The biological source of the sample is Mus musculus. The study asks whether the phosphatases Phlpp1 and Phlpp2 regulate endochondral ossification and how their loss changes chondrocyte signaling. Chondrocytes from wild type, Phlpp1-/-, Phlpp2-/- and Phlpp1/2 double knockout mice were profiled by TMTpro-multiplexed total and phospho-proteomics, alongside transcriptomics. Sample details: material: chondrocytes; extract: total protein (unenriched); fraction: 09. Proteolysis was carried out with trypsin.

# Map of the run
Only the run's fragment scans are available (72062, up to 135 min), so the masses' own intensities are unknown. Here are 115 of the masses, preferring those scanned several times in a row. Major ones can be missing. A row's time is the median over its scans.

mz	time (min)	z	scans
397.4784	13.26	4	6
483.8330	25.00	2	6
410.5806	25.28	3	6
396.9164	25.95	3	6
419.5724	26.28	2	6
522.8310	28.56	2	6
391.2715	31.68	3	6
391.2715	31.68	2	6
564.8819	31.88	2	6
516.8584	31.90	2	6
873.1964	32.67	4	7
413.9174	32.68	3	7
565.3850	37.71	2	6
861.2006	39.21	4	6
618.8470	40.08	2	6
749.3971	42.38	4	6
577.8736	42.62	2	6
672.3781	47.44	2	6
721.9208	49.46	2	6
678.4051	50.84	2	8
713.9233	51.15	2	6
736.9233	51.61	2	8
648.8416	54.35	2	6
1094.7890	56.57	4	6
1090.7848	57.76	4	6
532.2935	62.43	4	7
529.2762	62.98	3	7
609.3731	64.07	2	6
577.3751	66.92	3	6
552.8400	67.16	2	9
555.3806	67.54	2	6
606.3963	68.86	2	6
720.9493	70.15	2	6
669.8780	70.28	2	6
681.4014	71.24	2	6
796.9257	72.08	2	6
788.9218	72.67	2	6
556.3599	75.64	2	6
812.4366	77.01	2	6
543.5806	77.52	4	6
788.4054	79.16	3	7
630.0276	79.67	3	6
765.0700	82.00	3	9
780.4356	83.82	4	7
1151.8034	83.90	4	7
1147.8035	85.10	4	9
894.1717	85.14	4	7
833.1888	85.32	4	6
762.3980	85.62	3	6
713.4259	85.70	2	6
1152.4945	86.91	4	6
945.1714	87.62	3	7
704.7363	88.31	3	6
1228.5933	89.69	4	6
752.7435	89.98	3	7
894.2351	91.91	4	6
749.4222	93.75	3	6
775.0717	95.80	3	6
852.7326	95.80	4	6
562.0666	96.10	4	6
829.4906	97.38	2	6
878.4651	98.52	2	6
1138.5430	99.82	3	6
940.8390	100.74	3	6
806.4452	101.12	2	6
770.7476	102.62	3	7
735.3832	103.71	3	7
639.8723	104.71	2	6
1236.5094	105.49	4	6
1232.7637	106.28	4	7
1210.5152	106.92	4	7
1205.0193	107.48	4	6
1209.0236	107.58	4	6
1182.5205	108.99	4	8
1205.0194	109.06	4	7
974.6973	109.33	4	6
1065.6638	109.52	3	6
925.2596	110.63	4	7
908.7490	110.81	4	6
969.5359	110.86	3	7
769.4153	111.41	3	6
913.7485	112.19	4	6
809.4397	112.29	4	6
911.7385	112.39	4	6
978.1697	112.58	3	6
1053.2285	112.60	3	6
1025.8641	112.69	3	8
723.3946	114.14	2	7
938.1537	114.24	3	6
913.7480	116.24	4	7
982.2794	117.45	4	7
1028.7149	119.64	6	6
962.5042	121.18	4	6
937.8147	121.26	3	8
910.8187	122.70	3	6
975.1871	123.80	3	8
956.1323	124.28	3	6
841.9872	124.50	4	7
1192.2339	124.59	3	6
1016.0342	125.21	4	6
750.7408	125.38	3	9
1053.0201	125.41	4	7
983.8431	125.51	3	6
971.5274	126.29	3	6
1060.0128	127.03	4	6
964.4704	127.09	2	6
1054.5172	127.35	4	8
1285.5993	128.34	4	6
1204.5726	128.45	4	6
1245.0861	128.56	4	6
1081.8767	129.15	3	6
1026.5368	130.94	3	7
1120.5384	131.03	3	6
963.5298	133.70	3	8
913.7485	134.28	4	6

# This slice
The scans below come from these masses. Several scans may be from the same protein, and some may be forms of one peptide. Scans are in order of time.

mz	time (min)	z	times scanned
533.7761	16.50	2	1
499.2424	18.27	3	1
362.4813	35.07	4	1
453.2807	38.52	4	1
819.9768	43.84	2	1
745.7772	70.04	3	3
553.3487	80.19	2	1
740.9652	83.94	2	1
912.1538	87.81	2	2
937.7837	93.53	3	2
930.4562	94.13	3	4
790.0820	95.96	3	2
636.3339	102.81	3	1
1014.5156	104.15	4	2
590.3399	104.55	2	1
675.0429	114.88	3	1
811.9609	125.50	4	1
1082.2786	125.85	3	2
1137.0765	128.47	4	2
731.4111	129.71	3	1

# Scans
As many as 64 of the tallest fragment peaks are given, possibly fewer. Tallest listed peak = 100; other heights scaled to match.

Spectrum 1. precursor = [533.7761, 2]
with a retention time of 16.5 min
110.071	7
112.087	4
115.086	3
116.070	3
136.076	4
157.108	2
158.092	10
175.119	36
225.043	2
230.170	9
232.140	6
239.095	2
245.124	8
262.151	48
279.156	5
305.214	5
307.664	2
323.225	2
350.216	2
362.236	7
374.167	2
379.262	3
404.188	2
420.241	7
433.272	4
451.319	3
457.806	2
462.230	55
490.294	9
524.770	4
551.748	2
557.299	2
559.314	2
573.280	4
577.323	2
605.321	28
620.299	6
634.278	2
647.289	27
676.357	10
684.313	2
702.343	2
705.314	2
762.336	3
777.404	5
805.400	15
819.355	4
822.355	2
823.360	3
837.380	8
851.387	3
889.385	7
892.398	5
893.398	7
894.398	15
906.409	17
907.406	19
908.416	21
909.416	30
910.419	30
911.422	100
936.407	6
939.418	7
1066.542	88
Fragment assignments: 112.087 is R-NH3 immonium, 157.108 is y1-H2O, 158.092 is y1-NH3, 175.119 is y1, 245.124 is y2-NH3, 262.151 is y2, 305.214 is intact tag, 362.236 is b1, 374.167 is y3-NH3, 433.272 is b2, 462.230 is y4, 490.294 is b3, 524.770 is parent-H2O^2+, 577.323 is a4, 605.321 is b4, 634.278 is y6, 676.357 is b5, 705.314 is y7, 777.404 is a6, 805.400 is b6, 1066.542 is parent
Sequences that fit: {"[TMTpro]-GAGDAESR": "confident"}
Protein: 14-3-3 protein sigma (Sfn, O70456)

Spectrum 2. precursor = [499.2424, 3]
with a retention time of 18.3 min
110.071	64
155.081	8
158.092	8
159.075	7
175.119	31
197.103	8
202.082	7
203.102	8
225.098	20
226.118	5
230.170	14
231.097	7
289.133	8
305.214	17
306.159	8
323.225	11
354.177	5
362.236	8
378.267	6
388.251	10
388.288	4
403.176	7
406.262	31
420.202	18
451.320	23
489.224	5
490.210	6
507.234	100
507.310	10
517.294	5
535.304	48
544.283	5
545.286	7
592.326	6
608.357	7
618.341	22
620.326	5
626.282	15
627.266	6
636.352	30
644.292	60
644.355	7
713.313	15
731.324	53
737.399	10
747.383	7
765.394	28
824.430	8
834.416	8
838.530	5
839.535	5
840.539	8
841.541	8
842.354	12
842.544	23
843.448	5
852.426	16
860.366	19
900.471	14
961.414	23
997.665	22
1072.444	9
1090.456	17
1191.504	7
Fragment assignments: 110.071 is H immonium, 158.092 is y1-NH3, 175.119 is y1, 197.103 is int SH-CO, 202.082 is int SN, 203.102 is int ET-CO, 225.098 is int SH, 231.097 is int ET, 289.133 is y2-NH3, 305.214 is intact tag, 306.159 is y2, 378.267 is a1, 403.176 is y3-NH3, 406.262 is b1, 420.202 is y3, 489.224 is y4-H2O, 490.210 is y4-NH3, 507.234 is y4, 507.310 is a2, 517.294 is b2-H2O, 535.304 is b2, 608.357 is a3, 618.341 is b3-H2O, 626.282 is y5-H2O, 627.266 is y5-NH3, 636.352 is b3, 644.292 is y5, 713.313 is y6-H2O, 731.324 is y6, 737.399 is a4, 747.383 is b4-H2O, 765.394 is b4, 824.430 is a5, 834.416 is b5-H2O, 842.354 is y7-H2O, 852.426 is b5, 860.366 is y7, 961.414 is y8, 1072.444 is y9-H2O, 1090.456 is y9
Sequences that fit: {"[TMTpro]-TETESHSNMR": "confident"}
Protein: Pericentriolar material 1 protein (Pcm1, Q9R0L6)

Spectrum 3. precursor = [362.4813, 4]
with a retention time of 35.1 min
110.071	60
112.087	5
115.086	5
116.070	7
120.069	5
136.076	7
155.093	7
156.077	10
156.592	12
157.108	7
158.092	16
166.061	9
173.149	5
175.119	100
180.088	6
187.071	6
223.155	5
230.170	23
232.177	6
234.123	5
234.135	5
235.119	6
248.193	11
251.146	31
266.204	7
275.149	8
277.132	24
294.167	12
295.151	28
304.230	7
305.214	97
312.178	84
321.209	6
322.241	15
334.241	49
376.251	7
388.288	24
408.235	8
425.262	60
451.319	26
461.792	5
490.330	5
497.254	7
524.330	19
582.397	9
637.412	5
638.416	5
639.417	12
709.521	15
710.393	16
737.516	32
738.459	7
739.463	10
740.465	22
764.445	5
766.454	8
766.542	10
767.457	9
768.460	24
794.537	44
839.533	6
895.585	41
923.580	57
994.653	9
Fragment assignments: 110.071 is H immonium, 112.087 is R-NH3 immonium, 156.592 is y2^2+, 157.108 is y1-H2O, 158.092 is y1-NH3, 175.119 is y1, 187.071 is int GE, 294.167 is y2-H2O, 295.151 is y2-NH3, 305.214 is intact tag, 312.178 is y2, 408.235 is y3-NH3, 425.262 is y3, 524.330 is y4, 709.521 is a1, 710.393 is y6, 737.516 is b1, 766.542 is a2, 794.537 is b2, 895.585 is a3, 923.580 is b3
Sequences that fit: {"[TMTpro]-K[TMTpro]GEVIHR": "confident"}
Protein: Gem-associated protein 5 (Gemin5, Q8BX17)

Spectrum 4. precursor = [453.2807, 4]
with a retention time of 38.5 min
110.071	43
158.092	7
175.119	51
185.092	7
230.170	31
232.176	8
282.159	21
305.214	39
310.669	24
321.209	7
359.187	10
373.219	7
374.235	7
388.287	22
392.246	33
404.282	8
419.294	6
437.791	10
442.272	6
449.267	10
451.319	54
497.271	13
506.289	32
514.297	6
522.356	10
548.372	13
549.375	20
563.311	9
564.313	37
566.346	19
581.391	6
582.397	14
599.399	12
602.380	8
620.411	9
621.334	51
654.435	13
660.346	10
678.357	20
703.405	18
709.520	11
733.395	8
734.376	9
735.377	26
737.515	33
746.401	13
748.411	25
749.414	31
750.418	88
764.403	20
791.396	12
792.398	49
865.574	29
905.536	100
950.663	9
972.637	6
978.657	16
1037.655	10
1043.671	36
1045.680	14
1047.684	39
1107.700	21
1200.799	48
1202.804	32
Fragment assignments: 110.071 is H immonium, 305.214 is intact tag, 451.319 is y1, 566.346 is y2, 703.405 is y3, 709.520 is a1, 737.515 is b1, 865.574 is b2, 950.663 is a3, 978.657 is b3, 1107.700 is b4
Sequences that fit: {"[TMTpro]-K[TMTpro]QIEHDK[TMTpro]": "confident"}
Protein: Rap1 GTPase-GDP dissociation stimulator 1 (Rap1gds1, E9Q912)

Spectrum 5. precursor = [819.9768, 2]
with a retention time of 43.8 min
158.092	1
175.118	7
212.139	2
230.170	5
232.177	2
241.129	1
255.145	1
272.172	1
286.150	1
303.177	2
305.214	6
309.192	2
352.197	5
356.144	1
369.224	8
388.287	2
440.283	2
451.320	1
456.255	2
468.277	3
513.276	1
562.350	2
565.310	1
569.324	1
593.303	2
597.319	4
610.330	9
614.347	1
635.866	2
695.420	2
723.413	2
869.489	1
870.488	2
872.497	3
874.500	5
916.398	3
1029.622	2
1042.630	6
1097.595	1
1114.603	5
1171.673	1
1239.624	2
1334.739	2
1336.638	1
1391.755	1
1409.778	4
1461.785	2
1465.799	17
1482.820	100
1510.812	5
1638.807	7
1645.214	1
Fragment assignments: 158.092 is y1-NH3, 175.118 is y1, 255.145 is y2-NH3, 272.172 is y2, 305.214 is intact tag, 352.197 is y3-NH3, 369.224 is y3, 440.283 is a1, 456.255 is y4, 468.277 is b1, 513.276 is y5, 569.324 is a2, 593.303 is y6-NH3, 597.319 is b2, 610.330 is y6, 635.866 is b6^2+, 1029.622 is b3, 1042.630 is y7, 1171.673 is y8
Sequences that fit: {"[TMTpro]-YEK[TMTpro]PGSPPR": "confident"}
Protein: Fibronectin (Fn1, P11276)

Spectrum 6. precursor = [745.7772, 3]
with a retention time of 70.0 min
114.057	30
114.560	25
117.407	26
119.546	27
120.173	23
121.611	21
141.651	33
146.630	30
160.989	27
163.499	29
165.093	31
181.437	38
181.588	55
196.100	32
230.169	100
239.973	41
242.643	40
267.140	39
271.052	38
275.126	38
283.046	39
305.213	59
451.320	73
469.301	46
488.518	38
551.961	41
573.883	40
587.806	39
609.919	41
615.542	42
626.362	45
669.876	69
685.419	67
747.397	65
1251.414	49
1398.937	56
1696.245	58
Fragment assignments: 305.213 is intact tag, 451.320 is y1, 469.301 is b3^2+, 626.362 is b6^2+, 669.876 is b7^2+, 685.419 is y3
Sequences that fit: {"[TMTpro]-K[TMTpro]EAAENSLVAYK[TMTpro]": "leaning"}
Protein: 14-3-3 protein epsilon (Ywhae, P62259), if the peptide is right

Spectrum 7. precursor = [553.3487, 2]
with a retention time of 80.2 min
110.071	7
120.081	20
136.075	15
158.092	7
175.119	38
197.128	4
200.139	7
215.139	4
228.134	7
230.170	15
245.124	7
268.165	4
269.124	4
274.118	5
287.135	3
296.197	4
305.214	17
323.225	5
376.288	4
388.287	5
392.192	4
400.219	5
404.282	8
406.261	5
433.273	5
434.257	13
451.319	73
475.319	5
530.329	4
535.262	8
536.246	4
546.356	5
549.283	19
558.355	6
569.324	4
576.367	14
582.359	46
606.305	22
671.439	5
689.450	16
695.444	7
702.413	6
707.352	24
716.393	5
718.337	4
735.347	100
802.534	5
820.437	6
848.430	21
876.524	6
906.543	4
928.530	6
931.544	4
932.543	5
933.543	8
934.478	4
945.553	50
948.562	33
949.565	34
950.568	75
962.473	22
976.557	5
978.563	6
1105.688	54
Fragment assignments: 158.092 is y1-NH3, 175.119 is y1, 287.135 is y2-NH3, 305.214 is intact tag, 376.288 is a1, 400.219 is y3-NH3, 404.282 is b1, 475.319 is b2, 530.329 is y4, 558.355 is b3-H2O, 576.367 is b3, 671.439 is b4-H2O, 689.450 is b4, 702.413 is y6, 802.534 is b5, 1105.688 is parent
Sequences that fit: {"[TMTpro]-VATLLER": "fairly confident"}
Protein: Tyrosine-protein phosphatase non-receptor type 23 (Ptpn23, Q6PB44)

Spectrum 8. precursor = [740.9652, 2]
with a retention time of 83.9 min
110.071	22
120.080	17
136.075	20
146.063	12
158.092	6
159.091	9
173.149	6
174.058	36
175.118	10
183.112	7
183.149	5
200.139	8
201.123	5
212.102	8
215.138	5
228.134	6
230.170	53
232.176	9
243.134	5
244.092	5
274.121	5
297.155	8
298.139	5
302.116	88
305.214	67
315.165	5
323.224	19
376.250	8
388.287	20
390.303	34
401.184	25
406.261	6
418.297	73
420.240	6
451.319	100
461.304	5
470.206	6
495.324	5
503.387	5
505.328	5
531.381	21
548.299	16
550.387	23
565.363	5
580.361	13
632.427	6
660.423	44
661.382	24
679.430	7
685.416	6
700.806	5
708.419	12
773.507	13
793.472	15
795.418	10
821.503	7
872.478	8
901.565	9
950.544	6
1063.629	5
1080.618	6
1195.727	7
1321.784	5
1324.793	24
Fragment assignments: 305.214 is intact tag, 390.303 is a1, 418.297 is b1, 451.319 is y1, 503.387 is a2, 531.381 is b2, 580.361 is y2, 632.427 is a3, 660.423 is b3, 708.419 is y3, 773.507 is b4, 821.503 is y4, 901.565 is b5, 950.544 is y5, 1063.629 is y6
Sequences that fit: {"[TMTpro]-LIEIQEK[TMTpro]": "fairly confident"}
Protein: Pericentriolar material 1 protein (Pcm1, Q9R0L6) (or a close relative)

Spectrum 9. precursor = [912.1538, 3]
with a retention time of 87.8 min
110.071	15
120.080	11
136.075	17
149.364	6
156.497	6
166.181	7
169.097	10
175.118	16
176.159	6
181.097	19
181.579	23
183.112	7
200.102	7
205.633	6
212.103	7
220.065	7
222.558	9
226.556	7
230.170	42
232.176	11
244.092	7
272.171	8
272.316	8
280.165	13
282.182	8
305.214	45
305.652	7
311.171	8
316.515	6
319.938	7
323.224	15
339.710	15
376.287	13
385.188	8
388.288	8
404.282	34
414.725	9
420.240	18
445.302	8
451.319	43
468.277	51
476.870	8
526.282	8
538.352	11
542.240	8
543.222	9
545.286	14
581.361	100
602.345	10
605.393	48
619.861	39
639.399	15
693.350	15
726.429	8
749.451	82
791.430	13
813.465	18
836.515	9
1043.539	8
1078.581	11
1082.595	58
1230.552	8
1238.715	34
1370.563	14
Fragment assignments: 136.075 is Y immonium, 282.182 is int LPA, 305.214 is intact tag, 451.319 is y1, 468.277 is b1, 538.352 is y2, 581.361 is b2, 639.399 is y3, 726.429 is y4, 749.451 is b4, 813.465 is y5
Sequences that fit: {"[TMTpro]-YLPAITSTPTVNENDSSTSK[TMTpro] with an M+1 precursor": "fairly confident"}
Protein: Pericentriolar material 1 protein (Pcm1, Q9R0L6)

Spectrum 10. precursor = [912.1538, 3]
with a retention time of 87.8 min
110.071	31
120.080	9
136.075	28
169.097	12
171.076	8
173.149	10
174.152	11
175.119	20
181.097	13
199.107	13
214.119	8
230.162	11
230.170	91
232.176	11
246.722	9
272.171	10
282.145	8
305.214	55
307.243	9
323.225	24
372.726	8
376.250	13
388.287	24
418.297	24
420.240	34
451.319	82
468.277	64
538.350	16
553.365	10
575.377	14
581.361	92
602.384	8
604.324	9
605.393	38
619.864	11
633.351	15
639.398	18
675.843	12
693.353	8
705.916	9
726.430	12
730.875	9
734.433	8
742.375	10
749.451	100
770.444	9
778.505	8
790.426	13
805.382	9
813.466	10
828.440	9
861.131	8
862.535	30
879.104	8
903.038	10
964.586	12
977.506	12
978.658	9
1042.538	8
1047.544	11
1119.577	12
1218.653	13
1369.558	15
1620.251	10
Fragment assignments: 136.075 is Y immonium, 305.214 is intact tag, 451.319 is y1, 468.277 is b1, 538.350 is y2, 553.365 is a2, 581.361 is b2, 639.398 is y3, 726.430 is y4, 749.451 is b4, 813.466 is y5, 862.535 is b5, 1042.538 is y7
Sequences that fit: {"[TMTpro]-YLPAITSTPTVNENDSSTSK[TMTpro] with an M+1 precursor": "confident"}
Protein: Pericentriolar material 1 protein (Pcm1, Q9R0L6)

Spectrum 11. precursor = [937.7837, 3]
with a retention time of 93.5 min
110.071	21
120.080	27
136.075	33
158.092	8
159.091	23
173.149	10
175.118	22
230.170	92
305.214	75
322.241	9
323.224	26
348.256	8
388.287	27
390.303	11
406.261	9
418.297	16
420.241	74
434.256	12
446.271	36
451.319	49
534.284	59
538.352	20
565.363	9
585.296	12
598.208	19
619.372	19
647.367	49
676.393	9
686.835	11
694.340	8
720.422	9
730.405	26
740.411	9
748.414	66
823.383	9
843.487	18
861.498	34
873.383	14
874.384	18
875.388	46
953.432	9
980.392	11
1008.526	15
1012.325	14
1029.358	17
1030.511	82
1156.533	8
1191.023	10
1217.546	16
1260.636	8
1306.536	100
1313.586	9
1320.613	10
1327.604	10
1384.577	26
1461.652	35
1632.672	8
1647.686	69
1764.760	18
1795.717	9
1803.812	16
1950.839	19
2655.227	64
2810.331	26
Fragment assignments: 159.091 is W immonium, 305.214 is intact tag, 420.241 is b1, 451.319 is y1, 534.284 is b2, 565.363 is y2, 619.372 is a3, 647.367 is b3, 676.393 is y3-NH3, 720.422 is a4, 730.405 is b4-H2O, 748.414 is b4, 843.487 is b5-H2O, 861.498 is b5, 1008.526 is y6, 1313.586 is y9-NH3, 1461.652 is y10, 1764.760 is y13, 1803.812 is b13, 1950.839 is y14
Sequences that fit: {"[TMTpro]-DNLTLWTSDMQGDGEEQNK[TMTpro] with a sodium ion in place of a proton (+21.982 Da) (unlocalised)": "fairly confident"}
Protein: 14-3-3 protein epsilon (Ywhae, P62259)

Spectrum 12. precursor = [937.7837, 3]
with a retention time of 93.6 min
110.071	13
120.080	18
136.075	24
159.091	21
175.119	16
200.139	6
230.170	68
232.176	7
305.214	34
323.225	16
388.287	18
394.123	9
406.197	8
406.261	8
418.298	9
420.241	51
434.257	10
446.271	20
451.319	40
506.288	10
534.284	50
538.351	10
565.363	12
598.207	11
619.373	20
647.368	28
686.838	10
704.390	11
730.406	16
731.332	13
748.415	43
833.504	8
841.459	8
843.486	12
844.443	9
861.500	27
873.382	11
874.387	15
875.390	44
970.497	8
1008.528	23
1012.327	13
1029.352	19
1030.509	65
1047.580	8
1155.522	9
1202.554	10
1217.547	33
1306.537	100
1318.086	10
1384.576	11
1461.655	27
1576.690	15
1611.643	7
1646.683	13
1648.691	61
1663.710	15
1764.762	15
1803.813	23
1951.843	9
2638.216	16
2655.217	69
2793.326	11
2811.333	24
Same precursor as scan 11 and at about the same time. A modification may sit on another residue here, which would move the fragments between the two sites. Shared peaks include scan 11's b2, b3, b4, b5, y1, y2, y10 and y13.
Fragment assignments: 159.091 is W immonium, 305.214 is intact tag, 420.241 is b1, 451.319 is y1, 506.288 is a2, 534.284 is b2, 565.363 is y2, 619.373 is a3, 647.368 is b3, 730.406 is b4-H2O, 731.332 is y10^2+, 748.415 is b4, 833.504 is a5, 843.486 is b5-H2O, 844.443 is y4, 861.500 is b5, 1030.509 is y6, 1047.580 is b6, 1202.554 is y8, 1461.655 is y10, 1576.690 is y11, 1646.683 is y12-NH3, 1663.710 is y12, 1764.762 is y13, 2811.333 is parent
Sequences that fit: {"[TMTpro]-DNLTLWTSDMQGDGEEQNK[TMTpro], carrying a sodium ion in place of a proton (+21.982 Da) at an undetermined site": "fairly confident"}
Protein: 14-3-3 protein epsilon (Ywhae, P62259)

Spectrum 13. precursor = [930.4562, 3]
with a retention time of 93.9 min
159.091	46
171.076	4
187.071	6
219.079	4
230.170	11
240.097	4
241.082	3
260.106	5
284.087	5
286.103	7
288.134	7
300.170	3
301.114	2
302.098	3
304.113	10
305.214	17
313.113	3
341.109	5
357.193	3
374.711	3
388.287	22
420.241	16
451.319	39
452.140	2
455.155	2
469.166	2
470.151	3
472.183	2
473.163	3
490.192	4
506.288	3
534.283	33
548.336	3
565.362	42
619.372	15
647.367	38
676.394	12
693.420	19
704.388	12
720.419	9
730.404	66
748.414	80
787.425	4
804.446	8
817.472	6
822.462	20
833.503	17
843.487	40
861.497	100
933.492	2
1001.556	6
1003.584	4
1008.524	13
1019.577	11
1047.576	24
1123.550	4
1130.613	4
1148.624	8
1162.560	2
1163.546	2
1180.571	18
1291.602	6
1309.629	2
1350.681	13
Compared with scan 11, this peptide measures about 21.98 Da lighter. Recurring here: scan 11's b1, b2, b3, b4, b5, y1, y2 and y6.
Fragment assignments: 159.091 is W immonium, 187.071 is int GE, 260.106 is int MQ, 284.087 is int DGE-H2O, 286.103 is int TSD-H2O, 288.134 is int WT, 300.170 is int LW, 301.114 is int QGD, 302.098 is int DGE, 304.113 is int TSD, 305.214 is intact tag, 420.241 is b1, 451.319 is y1, 490.192 is int WTSD, 506.288 is a2, 534.283 is b2, 548.336 is y2-NH3, 565.362 is y2, 619.372 is a3, 647.367 is b3, 676.394 is y3-NH3, 693.420 is y3, 720.419 is a4, 730.404 is b4-H2O, 748.414 is b4, 804.446 is y4-H2O, 822.462 is y4, 833.503 is a5, 843.487 is b5-H2O, 861.497 is b5, 933.492 is y5-H2O, 1008.524 is y6, 1019.577 is a6, 1047.576 is b6, 1123.550 is y7, 1130.613 is b7-H2O, 1148.624 is b7, 1162.560 is y8-H2O, 1163.546 is y8-NH3, 1180.571 is y8, 1291.602 is y9-NH3, 1350.681 is b9
Sequences that fit: {"[TMTpro]-DNLTLWTSDMQGDGEEQNK[TMTpro]": "confident"}
Protein: 14-3-3 protein epsilon (Ywhae, P62259)

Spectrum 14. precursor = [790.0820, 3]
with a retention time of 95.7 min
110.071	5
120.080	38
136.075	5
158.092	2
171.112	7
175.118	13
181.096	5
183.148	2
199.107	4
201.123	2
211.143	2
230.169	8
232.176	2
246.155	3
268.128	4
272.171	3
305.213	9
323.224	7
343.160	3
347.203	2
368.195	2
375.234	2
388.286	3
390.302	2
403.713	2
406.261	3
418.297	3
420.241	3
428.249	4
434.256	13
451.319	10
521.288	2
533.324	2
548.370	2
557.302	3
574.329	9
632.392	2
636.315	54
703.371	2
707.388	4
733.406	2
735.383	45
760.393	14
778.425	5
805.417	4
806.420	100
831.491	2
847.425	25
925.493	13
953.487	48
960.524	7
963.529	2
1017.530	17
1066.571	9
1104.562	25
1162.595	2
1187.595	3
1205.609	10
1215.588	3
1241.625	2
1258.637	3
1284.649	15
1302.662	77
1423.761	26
Fragment assignments: 120.080 is F immonium, 158.092 is y1-NH3, 171.112 is int VA, 175.118 is y1, 181.096 is int PT-H2O, 183.148 is int IP-CO, 199.107 is int PT, 201.123 is int LS, 211.143 is int IP, 246.155 is y2, 305.213 is intact tag, 343.160 is int PTSG, 347.203 is y3, 406.261 is a1, 434.256 is b1, 521.288 is b2, 557.302 is y5-NH3, 574.329 is y5, 636.315 is b3, 703.371 is y6, 707.388 is a4, 735.383 is b4, 760.393 is y7, 778.425 is a5, 806.420 is b5, 847.425 is y8, 925.493 is a6, 953.487 is b6, 1017.530 is y10, 1066.571 is b7, 1104.562 is y11, 1187.595 is y12-H2O, 1205.609 is y12, 1284.649 is y13-H2O, 1302.662 is y13
Sequences that fit: {"[TMTpro]-ESDVAFIPTSGLSGENLTAR": "confident"}
Protein: HBS1-like protein (Hbs1l, Q69ZS7)

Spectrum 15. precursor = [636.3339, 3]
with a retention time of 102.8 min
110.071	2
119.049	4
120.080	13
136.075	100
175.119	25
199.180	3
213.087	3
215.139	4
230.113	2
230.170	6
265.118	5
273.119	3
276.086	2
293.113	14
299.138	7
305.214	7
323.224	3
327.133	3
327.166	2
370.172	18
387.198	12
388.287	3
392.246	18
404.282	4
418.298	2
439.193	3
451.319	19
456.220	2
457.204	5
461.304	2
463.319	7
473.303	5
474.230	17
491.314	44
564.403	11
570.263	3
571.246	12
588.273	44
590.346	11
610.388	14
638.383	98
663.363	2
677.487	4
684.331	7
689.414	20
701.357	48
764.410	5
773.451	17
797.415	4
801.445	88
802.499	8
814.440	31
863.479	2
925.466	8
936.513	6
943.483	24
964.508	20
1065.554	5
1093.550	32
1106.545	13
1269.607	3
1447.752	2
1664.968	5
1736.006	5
Fragment assignments: 120.080 is F immonium, 136.075 is Y immonium, 175.119 is y1, 213.087 is int PD, 265.118 is int YE-CO, 273.119 is y2-NH3, 293.113 is int YE, 299.138 is int YY-CO, 305.214 is intact tag, 327.133 is int YY, 370.172 is y3-NH3, 387.198 is y3, 392.246 is b1, 456.220 is y4-H2O, 457.204 is y4-NH3, 463.319 is a2, 473.303 is b2-H2O, 474.230 is y4, 491.314 is b2, 570.263 is y5-H2O, 571.246 is y5-NH3, 588.273 is y5, 610.388 is a3, 638.383 is b3, 684.331 is y6-NH3, 701.357 is y6, 773.451 is a4, 797.415 is y7-NH3, 801.445 is b4, 814.440 is y7, 925.466 is y8-H2O, 936.513 is a5, 943.483 is y8, 964.508 is b5, 1065.554 is a6, 1093.550 is b6, 1106.545 is y9, 1269.607 is y10
Sequences that fit: {"[TMTpro]-SVFYYEILNSPDR": "confident"}
Protein: 14-3-3 protein epsilon (Ywhae, P62259)

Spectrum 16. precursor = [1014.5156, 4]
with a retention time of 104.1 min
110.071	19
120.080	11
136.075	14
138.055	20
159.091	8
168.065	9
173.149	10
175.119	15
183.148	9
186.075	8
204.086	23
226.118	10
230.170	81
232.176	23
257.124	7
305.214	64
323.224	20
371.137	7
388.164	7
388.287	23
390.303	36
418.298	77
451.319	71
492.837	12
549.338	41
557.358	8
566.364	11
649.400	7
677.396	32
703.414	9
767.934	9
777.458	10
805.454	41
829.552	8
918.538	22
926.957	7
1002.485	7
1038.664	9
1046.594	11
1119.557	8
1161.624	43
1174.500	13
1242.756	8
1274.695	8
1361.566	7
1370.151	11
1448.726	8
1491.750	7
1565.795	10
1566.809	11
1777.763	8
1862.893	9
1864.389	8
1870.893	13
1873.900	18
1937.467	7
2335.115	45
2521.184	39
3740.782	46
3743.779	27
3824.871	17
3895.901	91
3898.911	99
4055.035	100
Fragment assignments: 136.075 is Y immonium, 305.214 is intact tag, 388.164 is int MQQ, 390.303 is a1, 418.298 is b1, 451.319 is y1, 492.837 is y3^2+, 549.338 is b2, 557.358 is y4^2+, 649.400 is a3, 677.396 is b3, 703.414 is y6^2+, 767.934 is y7^2+, 777.458 is a4, 805.454 is b4, 918.538 is b5, 1046.594 is b6, 1161.624 is b7, 1242.756 is y5, 2335.115 is b16, 2521.184 is b18, 4055.035 is parent
Sequences that fit: {"[TMTpro]-LMQQLQDLEEC[Carbamidomethyl]REELDADEYEETK[TMTpro]K[TMTpro]": "confident"}
Protein: Protein LZIC (Lzic, Q8K3C3)

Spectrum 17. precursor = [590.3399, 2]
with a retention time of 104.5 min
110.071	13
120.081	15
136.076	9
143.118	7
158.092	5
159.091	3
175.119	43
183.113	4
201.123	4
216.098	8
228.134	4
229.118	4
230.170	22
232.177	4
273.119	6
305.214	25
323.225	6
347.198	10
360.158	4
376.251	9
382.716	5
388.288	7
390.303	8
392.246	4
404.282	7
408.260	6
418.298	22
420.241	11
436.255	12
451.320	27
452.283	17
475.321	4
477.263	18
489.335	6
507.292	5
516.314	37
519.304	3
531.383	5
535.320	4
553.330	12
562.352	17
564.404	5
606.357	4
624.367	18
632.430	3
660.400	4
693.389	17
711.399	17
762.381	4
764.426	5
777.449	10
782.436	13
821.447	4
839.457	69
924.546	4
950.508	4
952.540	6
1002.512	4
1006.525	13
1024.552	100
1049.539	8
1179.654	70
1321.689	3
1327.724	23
Fragment assignments: 158.092 is y1-NH3, 175.119 is y1, 273.119 is y2-NH3, 305.214 is intact tag, 390.303 is a1, 418.298 is b1, 516.314 is y4, 762.381 is y6, 777.449 is b4
Sequences that fit: {"[TMTpro]-LMDLLDR": "fairly confident"}
Protein: Rap1 GTPase-GDP dissociation stimulator 1 (Rap1gds1, E9Q912)

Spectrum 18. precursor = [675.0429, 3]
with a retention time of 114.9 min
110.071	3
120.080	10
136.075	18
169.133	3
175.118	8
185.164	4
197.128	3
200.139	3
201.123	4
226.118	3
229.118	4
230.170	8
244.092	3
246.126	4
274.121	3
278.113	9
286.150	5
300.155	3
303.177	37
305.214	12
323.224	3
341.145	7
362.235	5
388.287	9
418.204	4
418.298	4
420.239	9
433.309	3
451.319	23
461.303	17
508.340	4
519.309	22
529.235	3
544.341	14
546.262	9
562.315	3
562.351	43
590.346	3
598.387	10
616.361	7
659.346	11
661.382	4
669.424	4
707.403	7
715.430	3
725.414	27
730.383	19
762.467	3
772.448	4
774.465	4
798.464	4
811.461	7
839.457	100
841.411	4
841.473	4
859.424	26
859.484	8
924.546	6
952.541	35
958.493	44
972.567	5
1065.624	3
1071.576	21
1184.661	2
Fragment assignments: 136.075 is Y immonium, 175.118 is y1, 201.123 is int VT, 229.118 is int VE, 244.092 is int QN[Deamidated], 278.113 is int YN, 286.150 is y2-NH3, 300.155 is int VEA, 303.177 is y2, 305.214 is intact tag, 362.235 is b1, 418.204 is y3, 433.309 is a2, 461.303 is b2, 529.235 is y4-NH3, 544.341 is b3-H2O, 546.262 is y4, 562.351 is b3, 659.346 is y5, 707.403 is b4-H2O, 725.414 is b4, 730.383 is y6, 811.461 is a5, 839.457 is b5, 841.411 is y7-H2O, 859.424 is y7, 924.546 is a6, 952.541 is b6, 958.493 is y8, 1065.624 is b7, 1071.576 is y9, 1184.661 is y10
Sequences that fit: {"[TMTpro]-GVTYNIIVEALQN[Deamidated]QR": "confident"}
Protein: Fibronectin (Fn1, P11276)

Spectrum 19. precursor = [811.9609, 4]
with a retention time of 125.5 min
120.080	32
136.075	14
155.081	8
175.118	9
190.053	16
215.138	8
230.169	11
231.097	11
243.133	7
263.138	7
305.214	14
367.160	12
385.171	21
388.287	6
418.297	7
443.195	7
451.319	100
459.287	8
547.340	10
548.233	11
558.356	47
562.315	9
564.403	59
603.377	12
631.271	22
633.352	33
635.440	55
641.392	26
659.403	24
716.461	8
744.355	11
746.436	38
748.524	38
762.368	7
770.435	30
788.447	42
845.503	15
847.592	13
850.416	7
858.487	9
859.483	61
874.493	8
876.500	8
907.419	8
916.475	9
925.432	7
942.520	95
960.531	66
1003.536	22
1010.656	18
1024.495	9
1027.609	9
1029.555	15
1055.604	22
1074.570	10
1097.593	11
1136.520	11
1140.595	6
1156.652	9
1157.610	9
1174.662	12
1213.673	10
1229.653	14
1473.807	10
Fragment assignments: 136.075 is Y immonium, 155.081 is int PG, 215.138 is int TI, 231.097 is int TE, 243.133 is int LE, 263.138 is int YV, 305.214 is intact tag, 385.171 is int EPGT, 451.319 is y1, 459.287 is b2, 548.233 is int PGTEY, 558.356 is b3, 564.403 is y2, 635.440 is y3, 641.392 is b4-H2O, 659.403 is b4, 748.524 is y4, 770.435 is b5-H2O, 788.447 is b5, 847.592 is y5, 859.483 is b6, 942.520 is b7-H2O, 960.531 is b7, 1010.656 is y6, 1055.604 is b8-H2O, 1156.652 is b9-H2O, 1174.662 is b9, 1213.673 is b10-H2O, 1473.807 is b12
Sequences that fit: {"[TMTpro]-PGVTEATITGLEPGTEYTIYVIALK[TMTpro]": "fairly confident"}
Protein: Fibronectin (Fn1, P11276)

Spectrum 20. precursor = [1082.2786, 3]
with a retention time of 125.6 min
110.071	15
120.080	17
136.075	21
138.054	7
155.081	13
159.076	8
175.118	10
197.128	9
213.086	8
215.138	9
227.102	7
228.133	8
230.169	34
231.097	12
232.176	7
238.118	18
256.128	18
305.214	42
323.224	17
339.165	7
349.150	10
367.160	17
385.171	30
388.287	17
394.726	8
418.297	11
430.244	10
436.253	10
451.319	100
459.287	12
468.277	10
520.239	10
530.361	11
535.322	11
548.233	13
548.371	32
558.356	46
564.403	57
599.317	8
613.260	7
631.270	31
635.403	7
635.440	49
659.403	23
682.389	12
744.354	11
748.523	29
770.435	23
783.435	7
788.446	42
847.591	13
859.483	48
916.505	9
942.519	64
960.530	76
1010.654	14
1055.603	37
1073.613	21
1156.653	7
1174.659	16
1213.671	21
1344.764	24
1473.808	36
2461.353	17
Same neutral mass as scan 19, at another charge and at about the same time. Shared peaks include scan 19's b9, b12, y1, y2, y3, y4, y5 and y6.
Fragment assignments: 136.075 is Y immonium, 155.081 is int PG, 159.076 is int TG, 197.128 is int TI-H2O, 213.086 is int TE-H2O, 215.138 is int TI, 227.102 is int EP, 231.097 is int TE, 238.118 is int PGT-H2O, 256.128 is int PGT, 305.214 is intact tag, 385.171 is int EPGT, 451.319 is y1, 459.287 is b2, 530.361 is a3, 548.233 is int PGTEY, 558.356 is b3, 564.403 is y2, 635.440 is y3, 659.403 is b4, 748.523 is y4, 770.435 is b5-H2O, 788.446 is b5, 847.591 is y5, 859.483 is b6, 942.519 is b7-H2O, 960.530 is b7, 1010.654 is y6, 1055.603 is b8-H2O, 1073.613 is b8, 1156.653 is b9-H2O, 1174.659 is b9, 1213.671 is b10-H2O, 1344.764 is b11, 1473.808 is b12
Sequences that fit: {"[TMTpro]-PGVTEATITGLEPGTEYTIYVIALK[TMTpro]": "confident"}
Protein: Fibronectin (Fn1, P11276)

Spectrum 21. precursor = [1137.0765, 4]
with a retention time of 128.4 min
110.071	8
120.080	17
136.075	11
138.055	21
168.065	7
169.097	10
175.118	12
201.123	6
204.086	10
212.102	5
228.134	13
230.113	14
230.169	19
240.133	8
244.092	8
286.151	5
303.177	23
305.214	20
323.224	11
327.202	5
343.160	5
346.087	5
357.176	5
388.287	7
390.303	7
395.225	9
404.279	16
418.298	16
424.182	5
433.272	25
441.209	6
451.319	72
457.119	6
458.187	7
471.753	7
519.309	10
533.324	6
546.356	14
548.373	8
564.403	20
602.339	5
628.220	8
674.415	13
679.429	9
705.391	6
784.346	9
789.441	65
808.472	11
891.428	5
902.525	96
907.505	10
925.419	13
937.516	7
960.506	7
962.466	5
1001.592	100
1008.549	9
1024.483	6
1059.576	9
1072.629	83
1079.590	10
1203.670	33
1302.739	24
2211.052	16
Fragment assignments: 120.080 is F immonium, 136.075 is Y immonium, 169.097 is int PA, 212.102 is int TQ-H2O, 228.134 is int VQ, 230.113 is int TQ, 240.133 is int PAA, 244.092 is int QD, 305.214 is intact tag, 327.202 is int QVV, 343.160 is int VQD, 346.087 is int DDD, 357.176 is int LQD, 433.272 is b1, 441.209 is int PAASN, 451.319 is y1, 458.187 is int VQDD, 546.356 is b2, 564.403 is y2, 674.415 is b3, 679.429 is y3, 789.441 is b4, 808.472 is y4, 902.525 is b5, 937.516 is y5, 1001.592 is b6, 1008.549 is y6, 1072.629 is b7, 1079.590 is y7, 1203.670 is b8, 1302.739 is b9
Sequences that fit: {"[TMTpro]-QLQDLVAMVQDDDATQVVVPAASNLDDFYAAEEDIK[TMTpro]": "fairly confident"}
Protein: Pericentriolar material 1 protein (Pcm1, Q9R0L6)

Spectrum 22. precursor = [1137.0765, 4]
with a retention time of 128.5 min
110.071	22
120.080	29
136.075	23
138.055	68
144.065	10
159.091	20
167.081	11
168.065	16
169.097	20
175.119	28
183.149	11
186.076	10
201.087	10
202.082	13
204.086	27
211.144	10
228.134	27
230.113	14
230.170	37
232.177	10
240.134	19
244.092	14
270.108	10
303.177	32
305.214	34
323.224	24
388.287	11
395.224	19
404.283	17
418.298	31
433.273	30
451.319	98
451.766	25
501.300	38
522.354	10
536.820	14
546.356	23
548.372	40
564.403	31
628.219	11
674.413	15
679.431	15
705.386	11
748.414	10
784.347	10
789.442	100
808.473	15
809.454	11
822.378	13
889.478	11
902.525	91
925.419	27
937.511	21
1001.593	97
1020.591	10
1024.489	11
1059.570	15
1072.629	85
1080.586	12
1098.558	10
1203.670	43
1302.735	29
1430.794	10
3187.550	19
Same precursor as scan 21 and at about the same time. The peaks in common include that scan's b7, b8, b9, y1, y2, y3, y4 and y5.
Fragment assignments: 120.080 is F immonium, 136.075 is Y immonium, 169.097 is int PA, 201.087 is int AE, 202.082 is int SN, 228.134 is int VQ, 230.113 is int TQ, 240.134 is int PAA, 244.092 is int QD, 305.214 is intact tag, 433.273 is b1, 451.319 is y1, 546.356 is b2, 564.403 is y2, 674.413 is b3, 679.431 is y3, 789.442 is b4, 808.473 is y4, 902.525 is b5, 937.511 is y5, 1001.593 is b6, 1072.629 is b7, 1203.670 is b8, 1302.735 is b9, 1430.794 is b10
Sequences that fit: {"[TMTpro]-QLQDLVAMVQDDDATQVVVPAASNLDDFYAAEEDIK[TMTpro]": "fairly confident"}
Protein: Pericentriolar material 1 protein (Pcm1, Q9R0L6)

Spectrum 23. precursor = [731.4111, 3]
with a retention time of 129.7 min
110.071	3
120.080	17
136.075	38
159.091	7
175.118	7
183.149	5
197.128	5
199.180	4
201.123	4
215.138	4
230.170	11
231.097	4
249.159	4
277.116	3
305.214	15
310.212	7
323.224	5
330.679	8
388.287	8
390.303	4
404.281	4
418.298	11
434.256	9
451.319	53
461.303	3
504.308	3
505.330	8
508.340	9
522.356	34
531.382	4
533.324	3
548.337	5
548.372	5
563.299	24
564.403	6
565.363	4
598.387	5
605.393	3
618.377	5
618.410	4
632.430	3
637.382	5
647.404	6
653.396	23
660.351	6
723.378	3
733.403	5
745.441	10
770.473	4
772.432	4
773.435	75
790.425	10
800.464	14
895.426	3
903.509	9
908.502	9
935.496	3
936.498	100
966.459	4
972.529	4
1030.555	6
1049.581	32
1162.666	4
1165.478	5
Fragment assignments: 120.080 is F immonium, 136.075 is Y immonium, 197.128 is int IT-H2O, 215.138 is int IT, 231.097 is int TE, 277.116 is int EF, 305.214 is intact tag, 434.256 is b1, 451.319 is y1, 505.330 is y2-NH3, 522.356 is y2, 563.299 is b2, 653.396 is y3, 660.351 is b3, 745.441 is a4, 773.435 is b4, 800.464 is y4, 908.502 is a5, 936.498 is b5, 1030.555 is y6, 1049.581 is b6, 1162.666 is b7
Sequences that fit: {"[TMTpro]-EEPIYIITEFMAK[TMTpro]": "confident"}
Protein: Tyrosine-protein kinase Lyn (Lyn, P25911)

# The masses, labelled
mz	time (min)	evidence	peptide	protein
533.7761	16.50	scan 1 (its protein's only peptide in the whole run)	[TMTpro]-GAGDAESR	Sfn (rests on one peptide)
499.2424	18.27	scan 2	[TMTpro]-TETESHSNMR	Pcm1
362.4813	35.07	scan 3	[TMTpro]-K[TMTpro]GEVIHR	Gemin5
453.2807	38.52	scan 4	[TMTpro]-K[TMTpro]QIEHDK[TMTpro]	Rap1gds1
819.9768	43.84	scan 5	[TMTpro]-YEK[TMTpro]PGSPPR	Fn1
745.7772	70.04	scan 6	[TMTpro]-K[TMTpro]EAAENSLVAYK[TMTpro] (uncertain)	Ywhae, if the peptide is right
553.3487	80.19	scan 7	[TMTpro]-VATLLER	Ptpn23
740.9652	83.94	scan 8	[TMTpro]-LIEIQEK[TMTpro]	Pcm1 (or a close relative)
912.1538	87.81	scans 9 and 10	[TMTpro]-YLPAITSTPTVNENDSSTSK[TMTpro] with an M+1 precursor	Pcm1
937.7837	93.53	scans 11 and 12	[TMTpro]-DNLTLWTSDMQGDGEEQNK[TMTpro] + a sodium ion in place of a proton (+21.982 Da) (site open)	Ywhae
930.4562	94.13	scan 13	[TMTpro]-DNLTLWTSDMQGDGEEQNK[TMTpro]	Ywhae
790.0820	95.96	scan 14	[TMTpro]-ESDVAFIPTSGLSGENLTAR	Hbs1l
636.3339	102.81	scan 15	[TMTpro]-SVFYYEILNSPDR	Ywhae
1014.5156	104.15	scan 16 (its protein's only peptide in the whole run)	[TMTpro]-LMQQLQDLEEC[Carbamidomethyl]REELDADEYEETK[TMTpro]K[TMTpro]	Lzic (rests on one peptide)
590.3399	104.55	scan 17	[TMTpro]-LMDLLDR	Rap1gds1
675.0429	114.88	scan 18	[TMTpro]-GVTYNIIVEALQN[Deamidated]QR	Fn1
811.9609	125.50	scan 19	[TMTpro]-PGVTEATITGLEPGTEYTIYVIALK[TMTpro]	Fn1
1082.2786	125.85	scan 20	[TMTpro]-PGVTEATITGLEPGTEYTIYVIALK[TMTpro]	Fn1
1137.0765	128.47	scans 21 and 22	[TMTpro]-QLQDLVAMVQDDDATQVVVPAASNLDDFYAAEEDIK[TMTpro]	Pcm1
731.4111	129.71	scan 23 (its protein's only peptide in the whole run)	[TMTpro]-EEPIYIITEFMAK[TMTpro]	Lyn (rests on one peptide)

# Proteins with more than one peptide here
- Scans 2, 8, 9, 10, 21 and 22: 4 peptides of Pericentriolar material 1 protein (Pcm1, Q9R0L6). These scans cover residues 672-707, 754-760, 786-805 and 1530-1539 of its 2025 residues. 1 of the peptides could also come from a close relative.
- Scans 4 and 17: 2 peptides of Rap1 GTPase-GDP dissociation stimulator 1 (Rap1gds1, E9Q912). These scans cover residues 234-240 and 362-368 of its 607 residues.
- Scans 5, 18, 19 and 20: 3 peptides of Fibronectin (Fn1, P11276). These scans cover residues 2027-2035, 2043-2067 and 2255-2269 of its 2477 residues.
- Scans 11, 12, 13 and 15: 2 peptides of 14-3-3 protein epsilon (Ywhae, P62259). These scans cover residues 178-190 and 226-244 of its 255 residues. Scan 6 may belong here too.